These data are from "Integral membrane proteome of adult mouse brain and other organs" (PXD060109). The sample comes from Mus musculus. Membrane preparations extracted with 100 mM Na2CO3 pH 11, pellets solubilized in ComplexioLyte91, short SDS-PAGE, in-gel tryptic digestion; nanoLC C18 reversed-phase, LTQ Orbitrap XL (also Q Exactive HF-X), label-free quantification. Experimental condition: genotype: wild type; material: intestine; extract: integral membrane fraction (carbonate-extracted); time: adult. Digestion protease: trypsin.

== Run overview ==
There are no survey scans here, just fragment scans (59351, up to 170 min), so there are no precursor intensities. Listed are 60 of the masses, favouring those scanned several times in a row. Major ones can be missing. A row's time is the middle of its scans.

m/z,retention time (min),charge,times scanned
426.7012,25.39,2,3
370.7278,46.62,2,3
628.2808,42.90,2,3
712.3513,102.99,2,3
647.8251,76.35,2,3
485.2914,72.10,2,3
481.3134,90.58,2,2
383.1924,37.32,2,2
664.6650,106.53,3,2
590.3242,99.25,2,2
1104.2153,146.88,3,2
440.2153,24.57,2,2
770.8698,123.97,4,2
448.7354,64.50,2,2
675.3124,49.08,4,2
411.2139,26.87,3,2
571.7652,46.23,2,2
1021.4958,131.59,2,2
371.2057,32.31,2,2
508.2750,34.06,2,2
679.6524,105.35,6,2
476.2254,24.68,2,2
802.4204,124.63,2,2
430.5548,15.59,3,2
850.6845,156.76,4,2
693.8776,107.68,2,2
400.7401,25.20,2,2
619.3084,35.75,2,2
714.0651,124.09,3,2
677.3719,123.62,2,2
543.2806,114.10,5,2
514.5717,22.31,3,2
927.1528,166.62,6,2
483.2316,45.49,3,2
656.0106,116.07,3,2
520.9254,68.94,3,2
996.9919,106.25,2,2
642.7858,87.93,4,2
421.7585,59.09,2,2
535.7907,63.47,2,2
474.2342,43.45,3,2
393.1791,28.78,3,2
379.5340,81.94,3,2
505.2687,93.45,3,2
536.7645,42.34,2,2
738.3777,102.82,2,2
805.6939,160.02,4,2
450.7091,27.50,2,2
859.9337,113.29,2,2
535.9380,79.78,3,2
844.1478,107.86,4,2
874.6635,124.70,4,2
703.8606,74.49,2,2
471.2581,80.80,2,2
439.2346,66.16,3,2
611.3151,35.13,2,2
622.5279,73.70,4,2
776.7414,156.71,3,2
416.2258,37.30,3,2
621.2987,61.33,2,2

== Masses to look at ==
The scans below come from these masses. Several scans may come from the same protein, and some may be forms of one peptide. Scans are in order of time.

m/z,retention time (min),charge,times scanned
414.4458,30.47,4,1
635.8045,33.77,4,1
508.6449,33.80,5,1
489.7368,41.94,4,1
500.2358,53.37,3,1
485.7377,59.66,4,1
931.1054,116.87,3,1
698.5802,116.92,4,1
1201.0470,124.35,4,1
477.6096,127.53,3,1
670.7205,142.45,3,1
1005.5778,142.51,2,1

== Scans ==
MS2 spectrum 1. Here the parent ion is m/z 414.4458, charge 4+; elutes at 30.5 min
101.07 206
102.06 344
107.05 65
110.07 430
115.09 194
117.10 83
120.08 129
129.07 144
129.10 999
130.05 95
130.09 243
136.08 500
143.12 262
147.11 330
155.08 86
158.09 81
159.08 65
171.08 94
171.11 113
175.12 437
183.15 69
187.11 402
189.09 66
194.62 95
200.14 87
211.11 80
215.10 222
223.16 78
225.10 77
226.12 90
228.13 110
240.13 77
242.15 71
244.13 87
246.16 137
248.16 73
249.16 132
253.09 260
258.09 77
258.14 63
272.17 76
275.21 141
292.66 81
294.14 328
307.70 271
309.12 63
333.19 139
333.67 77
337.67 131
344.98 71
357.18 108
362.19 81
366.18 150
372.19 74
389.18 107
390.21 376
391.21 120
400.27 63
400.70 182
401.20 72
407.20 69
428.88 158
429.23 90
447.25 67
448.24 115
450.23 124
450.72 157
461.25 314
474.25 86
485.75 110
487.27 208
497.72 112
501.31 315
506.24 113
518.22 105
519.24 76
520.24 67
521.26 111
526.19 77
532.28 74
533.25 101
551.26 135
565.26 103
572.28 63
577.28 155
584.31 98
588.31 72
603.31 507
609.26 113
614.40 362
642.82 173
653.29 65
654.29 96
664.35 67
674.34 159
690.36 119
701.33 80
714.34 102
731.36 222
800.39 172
Likeliest peptide: DHLNEKPC[Carbamidomethyl]AEAGSAR (99%)
Marked peaks: 175.12 [y(1)] | 110.07 [imm(H)] | 390.21 [y(4)] | 102.06 [imm(E)] | 461.25 [y(5)] | 253.09 [b(2)] | 366.18 [b(3)] | 333.19 [y(3)] | 246.16 [y(2)] | 609.26 [b(5)] | 497.72 [b(8)++] | 533.25 [b(9)++] | 158.09 [y(1)-NH3] | 225.10 [a(2)] | 372.19 [y(4)-H2O] | 572.28 [y(6)-H2O]

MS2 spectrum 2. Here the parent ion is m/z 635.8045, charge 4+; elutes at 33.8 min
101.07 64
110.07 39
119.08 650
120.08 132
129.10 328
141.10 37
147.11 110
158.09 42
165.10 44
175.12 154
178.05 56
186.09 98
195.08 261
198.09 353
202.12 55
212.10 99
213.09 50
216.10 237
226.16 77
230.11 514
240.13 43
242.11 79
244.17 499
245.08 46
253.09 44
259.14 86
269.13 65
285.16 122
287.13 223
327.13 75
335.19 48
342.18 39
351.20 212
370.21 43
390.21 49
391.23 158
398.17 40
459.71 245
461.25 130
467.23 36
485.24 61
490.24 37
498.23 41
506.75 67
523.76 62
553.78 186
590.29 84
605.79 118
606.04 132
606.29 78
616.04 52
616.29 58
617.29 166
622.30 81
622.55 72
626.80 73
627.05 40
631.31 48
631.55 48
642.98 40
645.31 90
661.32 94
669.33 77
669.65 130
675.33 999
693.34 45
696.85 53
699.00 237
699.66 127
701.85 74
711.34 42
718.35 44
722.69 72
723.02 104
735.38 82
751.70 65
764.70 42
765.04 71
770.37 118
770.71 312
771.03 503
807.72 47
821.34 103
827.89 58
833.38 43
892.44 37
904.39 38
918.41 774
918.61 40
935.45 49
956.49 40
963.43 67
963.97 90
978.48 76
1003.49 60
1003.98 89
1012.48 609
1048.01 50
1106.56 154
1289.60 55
Likeliest peptide: TQGSAAPGSKDHLNEKPC[Carbamidomethyl]AEAGSAR with an M+1 precursor (99%)
Marked peaks: 675.33 [y(19)+++] | 918.41 [y(9)] | 1012.48 [y(19)++] | 230.11 [b(2)] | 198.09 [int(GSA-H2O)] | 770.71 [y(23)+++] | 459.71 [y(9)++] | 216.10 [int(GSA)] | 699.00 [y(20)+++] | 287.13 [b(3)] | 617.29 [b(13)-NH3++] | 175.12 [y(1)] | 461.25 [y(5)] | 770.37 [y(14)++] | 723.02 [y(21)+++ isotope] | 821.34 [y(8)] | 212.10 [b(2)-H2O] | 186.09 [int(QG)] | 661.32 [y(7)] | 645.31 [y(12)++] | 963.97 [y(18)++] | 1003.98 [y(19)-NH3++] | 259.14 [a(3)] | 590.29 [y(6)] | 242.11 [int(PGS)] | 226.16 [int(KP)] | 701.85 [y(13)++] | 722.69 [y(21)+++] | 751.70 [y(22)+++] | 269.13 [b(3)-H2O] | 101.07 [imm(Q)] | 523.76 [y(10)++] | 485.24 [int(PGSKD)] | 1003.49 [y(19)-H2O++] | 827.89 [y(15)++] | 202.12 [a(2)] | 1289.60 [y(12)] | 1048.01 [y(20)++] | 213.09 [b(2)-NH3] | 390.21 [y(4)] | 935.45 [y(17)++] | 631.55 [prec-NH3++++ isotope] | 631.31 [prec-NH3++++] | 253.09 [int(DH)] | 370.21 [int(PGSK)] | 240.13 [int(AAP)] | 158.09 [y(1)-NH3] | 498.23 [b(6)-H2O] | 642.98 [y(18)+++] | 110.07 [imm(H)]

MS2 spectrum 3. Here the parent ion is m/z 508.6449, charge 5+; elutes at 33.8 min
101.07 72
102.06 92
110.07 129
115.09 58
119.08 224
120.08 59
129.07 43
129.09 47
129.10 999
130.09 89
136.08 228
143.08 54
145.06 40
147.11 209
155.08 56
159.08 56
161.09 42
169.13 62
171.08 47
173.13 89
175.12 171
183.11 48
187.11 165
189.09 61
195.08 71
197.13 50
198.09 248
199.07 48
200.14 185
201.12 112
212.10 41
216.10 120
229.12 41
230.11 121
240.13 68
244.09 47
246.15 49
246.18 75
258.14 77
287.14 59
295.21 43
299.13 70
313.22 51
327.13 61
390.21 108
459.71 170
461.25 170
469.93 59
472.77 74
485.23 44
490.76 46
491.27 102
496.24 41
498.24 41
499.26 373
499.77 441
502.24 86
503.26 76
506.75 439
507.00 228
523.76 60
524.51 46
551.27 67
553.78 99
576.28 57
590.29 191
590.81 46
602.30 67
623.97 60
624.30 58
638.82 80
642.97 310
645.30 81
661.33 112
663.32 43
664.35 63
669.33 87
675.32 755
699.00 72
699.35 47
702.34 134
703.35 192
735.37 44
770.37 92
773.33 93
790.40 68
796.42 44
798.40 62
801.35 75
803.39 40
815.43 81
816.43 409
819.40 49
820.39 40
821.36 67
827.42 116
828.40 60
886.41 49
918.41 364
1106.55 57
Against scan 1, the neutral mass is about 884.43 Da heavier. The peaks in common include scan 1's y(1), y(2), y(4) and y(5).
Likeliest peptide: TQGSAAPGSKDHLNEKPC[Carbamidomethyl]AEAGSAR (99%)
Marked peaks: 675.32 [y(19)+++] | 918.41 [y(9)] | 642.97 [y(18)+++] | 198.09 [int(GSA-H2O)] | 590.29 [y(6)] | 175.12 [y(1)] | 461.25 [y(5)] | 459.71 [y(9)++] | 110.07 [imm(H)] | 230.11 [b(2)] | 216.10 [int(GSA)] | 661.33 [y(7)] | 390.21 [y(4)] | 102.06 [imm(E)] | 770.37 [y(14)++] | 645.30 [y(12)++] | 699.00 [y(20)+++] | 101.07 [imm(Q)] | 240.13 [int(AAP)] | 821.36 [y(8)] | 523.76 [y(10)++] | 623.97 [y(17)+++] | 287.14 [b(3)] | 246.15 [y(2)] | 485.23 [int(PGSKD)] | 498.24 [b(6)-H2O] | 212.10 [b(2)-H2O]

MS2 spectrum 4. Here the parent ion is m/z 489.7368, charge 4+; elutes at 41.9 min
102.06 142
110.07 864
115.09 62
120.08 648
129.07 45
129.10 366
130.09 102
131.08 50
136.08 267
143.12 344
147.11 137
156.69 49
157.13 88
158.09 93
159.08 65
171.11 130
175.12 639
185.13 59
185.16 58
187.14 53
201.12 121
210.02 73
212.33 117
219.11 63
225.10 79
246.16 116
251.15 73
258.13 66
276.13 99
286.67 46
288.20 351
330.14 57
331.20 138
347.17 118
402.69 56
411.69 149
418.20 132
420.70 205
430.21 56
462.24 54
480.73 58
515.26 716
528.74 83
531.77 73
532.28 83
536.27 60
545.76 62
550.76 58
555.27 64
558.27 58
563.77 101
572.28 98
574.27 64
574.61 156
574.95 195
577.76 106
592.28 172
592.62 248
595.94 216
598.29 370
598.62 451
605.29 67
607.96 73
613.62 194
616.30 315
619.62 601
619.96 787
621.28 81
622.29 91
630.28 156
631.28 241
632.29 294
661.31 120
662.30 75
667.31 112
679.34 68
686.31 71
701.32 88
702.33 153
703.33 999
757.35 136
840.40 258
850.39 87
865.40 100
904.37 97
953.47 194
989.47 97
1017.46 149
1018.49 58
Likeliest peptide: VADRSPTEM[Oxidation]LHSTPAGDR (99%)
Marked peaks: 703.33 [y(7)] | 110.07 [imm(H)] | 619.96 [y(17)+++ isotope] | 515.26 [y(5)] | 175.12 [y(1)] | 619.62 [y(17)+++] | 598.29 [y(6)-H2O] | 143.12 [a(2)] | 616.30 [y(6)] | 840.40 [y(8)] | 595.94 [y(16)+++] | 420.70 [y(8)++] | 953.47 [y(9)] | 411.69 [y(8)-H2O++] | 102.06 [imm(E)] | 418.20 [y(4)] | 171.11 [b(2)] | 347.17 [y(3)] | 158.09 [y(1)-NH3] | 225.10 [int(HS)] | 662.30 [b(12)-NH3++] | 686.31 [y(7)-NH3] | 258.13 [y(5)++] | 550.76 [y(10)++] | 330.14 [y(3)-NH3] | 430.21 [int(ADRS)] | 129.07 [int(AG)]

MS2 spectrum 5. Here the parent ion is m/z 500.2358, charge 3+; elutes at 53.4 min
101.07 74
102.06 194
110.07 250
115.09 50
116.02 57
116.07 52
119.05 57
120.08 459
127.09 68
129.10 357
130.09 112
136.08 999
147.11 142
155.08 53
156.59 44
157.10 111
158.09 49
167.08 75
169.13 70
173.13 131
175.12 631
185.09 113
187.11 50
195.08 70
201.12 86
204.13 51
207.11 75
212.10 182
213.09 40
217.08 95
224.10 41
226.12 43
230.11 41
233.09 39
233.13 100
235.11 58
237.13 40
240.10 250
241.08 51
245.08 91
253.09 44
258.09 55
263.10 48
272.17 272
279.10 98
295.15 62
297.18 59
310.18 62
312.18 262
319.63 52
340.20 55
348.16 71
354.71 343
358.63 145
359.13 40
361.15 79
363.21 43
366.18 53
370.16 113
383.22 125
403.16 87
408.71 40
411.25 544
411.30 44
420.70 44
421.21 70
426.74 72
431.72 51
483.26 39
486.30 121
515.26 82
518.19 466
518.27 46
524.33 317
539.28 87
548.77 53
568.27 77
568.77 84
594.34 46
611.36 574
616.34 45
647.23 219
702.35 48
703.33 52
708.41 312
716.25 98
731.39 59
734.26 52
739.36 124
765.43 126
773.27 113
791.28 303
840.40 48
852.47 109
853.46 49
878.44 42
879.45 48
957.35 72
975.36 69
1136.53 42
Relative to scan 4, the neutral mass is about 457.23 Da lighter. The peaks in common include that scan's y(1), y(5), y(7), y(8) and y(8)++.
Likeliest peptide: SPTEMLHSTPAGDR (90%)
Marked peaks: 175.12 [y(1)] | 110.07 [imm(H)] | 102.06 [imm(E)] | 185.09 [b(2)] | 157.10 [a(2)] | 515.26 [y(5)] | 167.08 [b(2)-H2O] | 703.33 [y(7)] | 158.09 [y(1)-NH3] | 840.40 [y(8)] | 420.70 [y(8)++]

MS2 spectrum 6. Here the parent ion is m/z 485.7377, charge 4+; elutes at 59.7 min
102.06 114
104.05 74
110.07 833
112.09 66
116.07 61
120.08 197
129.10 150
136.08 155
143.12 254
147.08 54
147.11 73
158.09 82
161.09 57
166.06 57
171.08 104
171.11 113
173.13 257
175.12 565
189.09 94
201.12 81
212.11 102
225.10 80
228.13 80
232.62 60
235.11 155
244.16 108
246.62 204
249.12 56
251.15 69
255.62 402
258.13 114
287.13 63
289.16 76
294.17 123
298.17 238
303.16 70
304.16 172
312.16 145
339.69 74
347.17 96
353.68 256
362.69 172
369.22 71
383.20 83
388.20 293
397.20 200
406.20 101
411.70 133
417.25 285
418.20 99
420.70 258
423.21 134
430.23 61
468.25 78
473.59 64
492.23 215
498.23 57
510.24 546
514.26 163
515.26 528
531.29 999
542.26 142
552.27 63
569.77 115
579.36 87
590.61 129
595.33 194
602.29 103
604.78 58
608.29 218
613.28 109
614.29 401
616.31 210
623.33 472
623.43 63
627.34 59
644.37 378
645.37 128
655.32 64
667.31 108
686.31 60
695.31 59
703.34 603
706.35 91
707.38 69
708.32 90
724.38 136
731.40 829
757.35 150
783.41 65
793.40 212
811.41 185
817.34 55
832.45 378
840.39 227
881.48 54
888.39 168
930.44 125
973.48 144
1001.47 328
Compared with scan 4, this peptide measures about 16.00 Da lighter. Shared peaks include that scan's y(3), y(4), y(5), y(5)++, y(6), y(7), y(8) and y(8)++. Shifted by that mass, divided by the ion's charge: scan 4's y(16)+++ to 590.61, y(17)+++ to 614.29.
Likeliest peptide: VADRSPTEMLHSTPAGDR (99%)
Marked peaks: 110.07 [imm(H)] | 703.34 [y(7)] | 175.12 [y(1)] | 515.26 [y(5)] | 614.29 [y(17)+++] | 420.70 [y(8)++] | 143.12 [a(2)] | 840.39 [y(8)] | 616.31 [y(6)] | 542.26 [b(10)-NH3++] | 411.70 [y(8)-H2O++] | 590.61 [y(16)+++] | 102.06 [imm(E)] | 258.13 [y(5)++] | 171.11 [b(2)] | 418.20 [y(4)] | 347.17 [y(3)] | 158.09 [y(1)-NH3] | 104.05 [imm(M)] | 112.09 [imm(R-NH3)] | 552.27 [y(15)+++] | 686.31 [y(7)-NH3] | 498.23 [y(5)-NH3]
Likely interfering peptide: RHESLTSLNLER, 3+, precursor 485.60. Ions: 294.17 [b(2)] | 304.16 [y(2)] | 417.25 [y(3)] | 423.21 [b(3)] | 510.24 [b(4)] | 531.29 [y(4)] | 623.33 [b(5)] | 644.37 [y(5)] | 724.38 [b(6)] | 731.40 [y(6)] | 811.41 [b(7)] | 832.45 [y(7)]

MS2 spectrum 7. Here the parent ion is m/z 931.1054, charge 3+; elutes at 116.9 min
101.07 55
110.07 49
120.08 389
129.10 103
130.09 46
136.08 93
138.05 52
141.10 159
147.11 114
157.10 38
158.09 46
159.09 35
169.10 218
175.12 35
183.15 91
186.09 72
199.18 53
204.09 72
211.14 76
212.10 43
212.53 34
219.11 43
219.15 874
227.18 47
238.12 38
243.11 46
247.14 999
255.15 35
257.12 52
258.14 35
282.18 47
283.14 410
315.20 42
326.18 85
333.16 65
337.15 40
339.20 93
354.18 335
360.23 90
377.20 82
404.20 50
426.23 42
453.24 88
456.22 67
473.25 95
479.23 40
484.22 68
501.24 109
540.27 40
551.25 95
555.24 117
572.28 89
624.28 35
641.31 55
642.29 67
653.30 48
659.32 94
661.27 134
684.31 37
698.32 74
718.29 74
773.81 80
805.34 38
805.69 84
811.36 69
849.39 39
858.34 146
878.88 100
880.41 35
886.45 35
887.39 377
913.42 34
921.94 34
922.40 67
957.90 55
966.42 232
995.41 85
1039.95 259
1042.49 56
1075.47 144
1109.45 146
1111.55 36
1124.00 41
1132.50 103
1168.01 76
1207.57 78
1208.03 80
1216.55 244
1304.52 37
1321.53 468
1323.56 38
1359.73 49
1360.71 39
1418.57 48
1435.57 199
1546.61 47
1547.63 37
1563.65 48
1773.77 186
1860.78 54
Likeliest peptide: FVLPANAFASPLQNPDNHC[Carbamidomethyl]FC[Propionamide]TEK (90%)
Marked peaks: 247.14 [b(2)] | 219.15 [a(2)] | 1321.53 [y(10)] | 283.14 [int(PAN)] | 120.08 [imm(F)] | 887.39 [y(14)++] | 354.18 [int(PANA)] | 1039.95 [y(17)++] | 1216.55 [y(21)++] | 966.42 [y(16)++] | 169.10 [int(PA)] | 1435.57 [y(11)] | 1773.77 [y(14)] | 141.10 [int(PA-CO)] | 858.34 [y(6)] | 1109.45 [y(8)] | 1075.47 [y(18)++] | 661.27 [y(10)++] | 147.11 [y(1)] | 501.24 [int(PANAF)] | 129.10 [y(1)-H2O] | 1132.50 [y(19)++] | 878.88 [y(14)-NH3++] | 551.25 [y(4)] | 339.20 [int(PLQ)] | 183.15 [int(LP-CO)] | 360.23 [b(3)] | 572.28 [int(PANAFA)] | 453.24 [int(PLQN)] | 995.41 [y(7)] | 377.20 [y(3)] | 773.81 [y(12)-NH3++] | 1168.01 [y(20)++] | 211.14 [int(LP)] | 718.29 [y(11)++] | 698.32 [y(5)] | 186.09 [int(AN)] | 811.36 [y(21)+++] | 922.40 [y(15)-NH3++] | 333.16 [int(NAF)] | 101.07 [imm(Q)] | 957.90 [y(16)-NH3++] | 1860.78 [y(15)] | 257.12 [int(ANA)] | 110.07 [imm(H)] | 1563.65 [y(12)] | 1546.61 [y(12)-NH3] | 282.18 [int(LPA)] | 158.09 [int(AN-CO)] | 130.09 [y(1)-NH3] | 243.11 [int(QN)] | 212.10 [int(NP)] | 219.11 [int(AF)] | 426.23 [int(SPLQ)] | 1124.00 [y(19)-NH3++] | 1304.52 [y(10)-NH3] | 258.14 [y(2)-H2O]

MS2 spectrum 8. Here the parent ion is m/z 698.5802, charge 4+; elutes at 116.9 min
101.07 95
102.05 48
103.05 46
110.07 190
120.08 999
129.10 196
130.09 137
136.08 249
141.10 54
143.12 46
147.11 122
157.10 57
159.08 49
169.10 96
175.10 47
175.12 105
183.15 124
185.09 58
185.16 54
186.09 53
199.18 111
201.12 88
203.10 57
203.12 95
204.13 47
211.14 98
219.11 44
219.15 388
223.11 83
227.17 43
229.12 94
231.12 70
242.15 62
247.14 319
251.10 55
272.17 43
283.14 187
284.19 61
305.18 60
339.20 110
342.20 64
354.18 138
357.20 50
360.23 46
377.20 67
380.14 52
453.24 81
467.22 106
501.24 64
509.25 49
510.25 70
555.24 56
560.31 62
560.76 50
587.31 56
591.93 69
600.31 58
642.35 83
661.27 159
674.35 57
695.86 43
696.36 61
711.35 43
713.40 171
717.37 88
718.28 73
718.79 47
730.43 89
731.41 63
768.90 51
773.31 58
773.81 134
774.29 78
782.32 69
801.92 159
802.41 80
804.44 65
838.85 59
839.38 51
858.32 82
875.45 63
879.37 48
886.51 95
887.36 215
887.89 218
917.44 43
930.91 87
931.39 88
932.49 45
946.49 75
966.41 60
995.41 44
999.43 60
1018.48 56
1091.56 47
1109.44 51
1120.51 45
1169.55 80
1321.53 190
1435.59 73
Same neutral mass as scan 7, in a different charge state and at about the same time. The peaks in common include scan 7's y(1), y(3), y(7), y(8), y(10), y(10)++, y(11) and y(16)++.
Likeliest peptide: FVLPANAFASPLQNPDNHC[Carbamidomethyl]FC[Propionamide]TEK (70%)
Marked peaks: 120.08 [imm(F)] | 219.15 [a(2)] | 247.14 [b(2)] | 129.10 [y(1)-H2O] | 1321.53 [y(10)] | 110.07 [imm(H)] | 283.14 [int(PAN)] | 713.40 [b(7)] | 661.27 [y(10)++] | 354.18 [int(PANA)] | 130.09 [y(1)-NH3] | 773.81 [y(12)-NH3++] | 147.11 [y(1)] | 339.20 [int(PLQ)] | 101.07 [imm(Q)] | 930.91 [y(15)++] | 642.35 [b(6)] | 453.24 [int(PLQN)] | 1435.59 [y(11)] | 782.32 [y(12)++] | 591.93 [y(14)+++] | 377.20 [y(3)] | 501.24 [int(PANAF)] | 696.36 [b(7)-NH3] | 966.41 [y(16)++] | 838.85 [y(13)++] | 773.31 [y(12)-H2O++] | 1109.44 [y(8)] | 102.05 [imm(E)] | 360.23 [b(3)] | 995.41 [y(7)]

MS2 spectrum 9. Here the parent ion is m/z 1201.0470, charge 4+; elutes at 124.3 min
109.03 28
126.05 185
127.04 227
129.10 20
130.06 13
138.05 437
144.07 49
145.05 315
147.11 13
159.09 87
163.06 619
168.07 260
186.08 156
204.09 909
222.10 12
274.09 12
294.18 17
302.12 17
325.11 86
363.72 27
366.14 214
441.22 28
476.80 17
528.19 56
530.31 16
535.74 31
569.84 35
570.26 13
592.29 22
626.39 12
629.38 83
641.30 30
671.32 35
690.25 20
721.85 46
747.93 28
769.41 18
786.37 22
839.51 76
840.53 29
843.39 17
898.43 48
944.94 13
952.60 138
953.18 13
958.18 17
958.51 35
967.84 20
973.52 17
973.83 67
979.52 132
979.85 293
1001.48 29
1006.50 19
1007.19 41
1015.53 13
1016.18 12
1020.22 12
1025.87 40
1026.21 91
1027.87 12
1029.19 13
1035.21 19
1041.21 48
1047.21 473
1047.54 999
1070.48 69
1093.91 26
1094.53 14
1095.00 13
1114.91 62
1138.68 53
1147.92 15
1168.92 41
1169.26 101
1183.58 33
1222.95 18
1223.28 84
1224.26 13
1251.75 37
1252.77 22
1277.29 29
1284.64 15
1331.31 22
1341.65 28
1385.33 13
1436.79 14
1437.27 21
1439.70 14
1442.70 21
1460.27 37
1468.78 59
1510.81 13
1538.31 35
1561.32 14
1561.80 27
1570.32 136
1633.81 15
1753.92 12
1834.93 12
Likeliest peptide: RPYIVPILWLN[Glycan:HexNAc2Hex9]ETGTIGDEKAEM[Oxidation]FK (90%)
Marked peaks: 1047.54 [Y1+++ isotope] | 204.09 [ox HexNAc] | 1047.21 [Y1+++] | 138.05 [ox HexNAc fragment] | 979.85 [Y0+++ isotope] | 168.07 [ox HexNAc-2H2O] | 366.14 [ox HexHexNAc] | 186.08 [ox HexNAc-H2O] | 952.60 [b(8)] | 1570.32 [Y1++] | 979.52 [Y0+++] | 1169.26 [Y3+++ isotope] | 159.09 [imm(W)] | 629.38 [b(5)] | 839.51 [b(7)] | 1070.48 [y(9)] | 1114.91 [Y2+++] | 1468.78 [Y0++] | 528.19 [ox Hex2HexNAc] | 1138.68 [b(9)] | 144.07 [ox HexNAc fragment] | 898.43 [y(7)] | 721.85 [y(13)++] | 1168.92 [Y3+++] | 1251.75 [b(10)] | 569.84 [b(9)++] | 671.32 [y(12)++] | 1183.58 [y(10)] | 535.74 [y(9)++] | 641.30 [y(5)] | 1341.65 [y(12)] | 747.93 [b(12)++] | 441.22 [y(3)] | 363.72 [b(6)++] | 592.29 [y(10)++] | 786.37 [y(14)++] | 1442.70 [y(13)] | 129.10 [y(1)-H2O] | 1222.95 [Y4+++] | 476.80 [b(8)++] | 294.18 [y(2)] | 843.39 [y(15)++] | 530.31 [b(4)] | 570.26 [y(4)] | 147.11 [y(1)] | 626.39 [b(10)++]

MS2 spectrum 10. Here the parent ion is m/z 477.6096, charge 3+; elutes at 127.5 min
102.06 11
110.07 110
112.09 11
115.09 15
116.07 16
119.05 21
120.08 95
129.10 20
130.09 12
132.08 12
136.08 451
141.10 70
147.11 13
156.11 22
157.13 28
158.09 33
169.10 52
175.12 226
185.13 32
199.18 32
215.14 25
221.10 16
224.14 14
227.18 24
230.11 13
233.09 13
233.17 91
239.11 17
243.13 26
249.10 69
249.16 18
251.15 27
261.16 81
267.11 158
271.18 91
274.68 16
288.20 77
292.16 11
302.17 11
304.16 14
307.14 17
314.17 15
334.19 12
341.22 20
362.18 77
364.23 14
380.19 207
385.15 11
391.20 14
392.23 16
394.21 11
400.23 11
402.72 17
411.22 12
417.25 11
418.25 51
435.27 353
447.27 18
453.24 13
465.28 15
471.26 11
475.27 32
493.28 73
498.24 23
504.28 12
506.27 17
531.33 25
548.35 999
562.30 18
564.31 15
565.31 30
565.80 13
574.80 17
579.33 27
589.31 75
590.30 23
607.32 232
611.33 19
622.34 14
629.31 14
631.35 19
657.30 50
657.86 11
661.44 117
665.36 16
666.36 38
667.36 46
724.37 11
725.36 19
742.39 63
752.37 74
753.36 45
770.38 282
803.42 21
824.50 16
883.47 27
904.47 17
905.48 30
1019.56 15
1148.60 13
Likeliest peptide: EHLINYIIFLR (99%)
Marked peaks: 548.35 [y(4)] | 136.08 [imm(Y)] | 435.27 [y(3)] | 770.38 [b(6)] | 607.32 [b(5)] | 175.12 [y(1)] | 380.19 [b(3)] | 267.11 [b(2)] | 661.44 [y(5)] | 110.07 [imm(H)] | 120.08 [imm(F)] | 271.18 [y(2)-NH3] | 233.17 [int(IF-CO)] | 261.16 [int(IF)] | 288.20 [y(2)] | 362.18 [b(3)-H2O] | 589.31 [b(5)-H2O] | 752.37 [b(6)-H2O] | 493.28 [b(4)] | 249.10 [b(2)-H2O] | 742.39 [a(6)] | 418.25 [y(3)-NH3] | 753.36 [b(6)-NH3] | 158.09 [y(1)-NH3] | 199.18 [int(LI-CO)] | 475.27 [b(4)-H2O] | 251.15 [int(HL)] | 883.47 [b(7)] | 579.33 [a(5)] | 531.33 [y(4)-NH3] | 227.18 [int(LI)] | 590.30 [b(5)-NH3] | 341.22 [int(LIN)] | 239.11 [a(2)] | 274.68 [y(4)++] | 824.50 [y(6)] | 465.28 [a(4)] | 364.23 [int(HLI)] | 304.16 [b(5)++] | 391.20 [int(INY)] | 504.28 [int(LINY)] | 112.09 [imm(R-NH3)] | 102.06 [a(1)]

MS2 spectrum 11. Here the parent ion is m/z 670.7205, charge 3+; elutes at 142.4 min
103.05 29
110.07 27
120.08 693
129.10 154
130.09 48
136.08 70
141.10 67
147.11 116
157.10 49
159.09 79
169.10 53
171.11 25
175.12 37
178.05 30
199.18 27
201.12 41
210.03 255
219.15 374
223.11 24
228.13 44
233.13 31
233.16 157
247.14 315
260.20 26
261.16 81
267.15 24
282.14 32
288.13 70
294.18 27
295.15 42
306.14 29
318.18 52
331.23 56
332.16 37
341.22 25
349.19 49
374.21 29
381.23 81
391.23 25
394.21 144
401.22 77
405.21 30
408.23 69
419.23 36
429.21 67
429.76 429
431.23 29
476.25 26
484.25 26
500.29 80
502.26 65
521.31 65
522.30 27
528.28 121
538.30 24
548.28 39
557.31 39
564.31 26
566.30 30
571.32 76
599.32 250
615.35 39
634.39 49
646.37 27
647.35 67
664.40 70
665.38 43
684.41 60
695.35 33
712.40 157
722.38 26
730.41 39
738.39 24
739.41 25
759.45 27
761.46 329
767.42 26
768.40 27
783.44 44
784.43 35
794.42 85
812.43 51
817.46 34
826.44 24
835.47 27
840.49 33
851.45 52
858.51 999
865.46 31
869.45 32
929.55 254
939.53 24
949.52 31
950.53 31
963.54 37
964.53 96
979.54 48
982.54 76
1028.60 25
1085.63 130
Likeliest peptide: VFFIGTFLGVAPPSFVAIK (99%)
Marked peaks: 858.51 [y(8)] | 120.08 [imm(F)] | 429.76 [y(8)++] | 219.15 [a(2)] | 761.46 [y(7)] | 247.14 [b(2)] | 929.55 [y(9)] | 599.32 [int(PPSFVA)] | 233.16 [int(FI-CO)] | 129.10 [y(1)-H2O] | 394.21 [b(3)] | 1085.63 [y(11)] | 528.28 [int(PPSFV)] | 147.11 [y(1)] | 964.53 [b(9)-H2O] | 794.42 [b(7)-H2O] | 261.16 [int(FI)] | 381.23 [y(7)++] | 982.54 [b(9)] | 288.13 [int(GTF-H2O)] | 664.40 [y(6)] | 408.23 [int(FFI)] | 141.10 [int(AP-CO)] | 429.21 [int(PPSF)] | 647.35 [b(6)-H2O] | 502.26 [int(PSFVA)] | 331.23 [y(3)] | 169.10 [int(AP)] | 318.18 [int(FIG)] | 812.43 [b(7)] | 157.10 [int(GV)] | 130.09 [y(1)-NH3] | 228.13 [int(GVA)] | 295.15 [int(FF)] | 615.35 [int(PSFVAI)] | 332.16 [int(PSF)] | 419.23 [int(FIGT)] | 840.49 [y(8)-H2O] | 282.14 [int(PPS)] | 405.21 [int(SFVA)] | 306.14 [int(GTF)] | 431.23 [int(PSFV)] | 260.20 [y(2)] | 564.31 [b(5)] | 171.11 [int(IG)] | 341.22 [int(LGVA)] | 267.15 [int(FF-CO)]

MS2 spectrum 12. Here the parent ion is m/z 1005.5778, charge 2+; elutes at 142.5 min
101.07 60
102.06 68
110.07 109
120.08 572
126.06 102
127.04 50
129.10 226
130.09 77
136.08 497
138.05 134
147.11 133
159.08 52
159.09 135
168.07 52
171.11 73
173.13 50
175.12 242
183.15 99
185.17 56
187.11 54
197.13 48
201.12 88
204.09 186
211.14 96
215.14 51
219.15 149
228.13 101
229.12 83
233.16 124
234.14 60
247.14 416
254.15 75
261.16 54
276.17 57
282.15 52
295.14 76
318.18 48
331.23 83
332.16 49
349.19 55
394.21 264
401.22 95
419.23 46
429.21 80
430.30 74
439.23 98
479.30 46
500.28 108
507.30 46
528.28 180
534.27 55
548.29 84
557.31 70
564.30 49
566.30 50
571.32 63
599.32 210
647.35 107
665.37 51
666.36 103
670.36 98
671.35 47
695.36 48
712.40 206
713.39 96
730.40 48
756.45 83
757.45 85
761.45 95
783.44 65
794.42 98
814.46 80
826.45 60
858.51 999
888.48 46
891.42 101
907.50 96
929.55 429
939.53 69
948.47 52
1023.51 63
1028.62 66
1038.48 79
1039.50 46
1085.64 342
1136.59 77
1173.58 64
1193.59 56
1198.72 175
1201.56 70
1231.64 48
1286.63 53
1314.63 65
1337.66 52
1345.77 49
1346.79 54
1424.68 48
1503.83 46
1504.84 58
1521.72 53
Same neutral mass as scan 11, at another charge and at about the same time. Shared peaks include scan 11's b(2), b(3), y(1), y(3), y(7), y(8), y(9) and y(11).
Likeliest peptide: VFFIGTFLGVAPPSFVAIK (99%)
Marked peaks: 858.51 [y(8)] | 120.08 [imm(F)] | 929.55 [y(9)] | 247.14 [b(2)] | 1085.64 [y(11)] | 394.21 [b(3)] | 129.10 [y(1)-H2O] | 599.32 [int(PPSFVA)] | 528.28 [int(PPSFV)] | 1198.72 [y(12)] | 219.15 [a(2)] | 147.11 [y(1)] | 647.35 [b(6)-H2O] | 228.13 [int(GVA)] | 794.42 [b(7)-H2O] | 907.50 [b(8)-H2O] | 761.45 [y(7)] | 331.23 [y(3)] | 429.21 [int(PPSF)] | 130.09 [y(1)-NH3] | 430.30 [y(4)] | 1028.62 [y(10)] | 1346.79 [y(13) isotope] | 282.15 [int(PPS)] | 665.37 [b(6)] | 332.16 [int(PSF)] | 1345.77 [y(13)] | 318.18 [int(FIG)] | 419.23 [int(FIGT)] | 507.30 [b(4)] | 479.30 [a(4)]

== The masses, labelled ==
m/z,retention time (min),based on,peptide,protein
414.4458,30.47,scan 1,DHLNEKPC[Carbamidomethyl]AEAGSAR,Tmem41b
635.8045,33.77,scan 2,TQGSAAPGSKDHLNEKPC[Carbamidomethyl]AEAGSAR with an M+1 precursor,Tmem41b
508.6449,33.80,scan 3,TQGSAAPGSKDHLNEKPC[Carbamidomethyl]AEAGSAR,Tmem41b
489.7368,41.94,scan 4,VADRSPTEM[Oxidation]LHSTPAGDR,Tmem41b
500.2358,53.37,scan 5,SPTEMLHSTPAGDR,Tmem41b
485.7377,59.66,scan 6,VADRSPTEMLHSTPAGDR,Tmem41b
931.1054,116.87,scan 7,FVLPANAFASPLQNPDNHC[Carbamidomethyl]FC[Propionamide]TEK,Cd36
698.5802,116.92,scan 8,FVLPANAFASPLQNPDNHC[Carbamidomethyl]FC[Propionamide]TEK (uncertain),"Cd36, if the peptide is right"
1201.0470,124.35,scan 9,RPYIVPILWLN[Glycan:HexNAc2Hex9]ETGTIGDEKAEM[Oxidation]FK,Cd36
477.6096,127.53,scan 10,EHLINYIIFLR,Tmem41b
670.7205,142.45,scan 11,VFFIGTFLGVAPPSFVAIK,Tmem41b
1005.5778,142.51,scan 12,VFFIGTFLGVAPPSFVAIK,Tmem41b

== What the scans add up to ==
- Scans 1, 2, 3, 4, 5, 6, 10, 11 and 12: 6 peptides of Transmembrane protein 41B (Tmem41b, Q8K1A5). These scans cover residues 6-23, 27-51, 195-205 and 228-246 of its 291 residues.
- Scans 7 and 9: 2 peptides of Platelet glycoprotein 4 (Cd36, Q08857). These scans cover residues 293-316 and 407-431 of its 472 residues. Scan 8 may belong here too.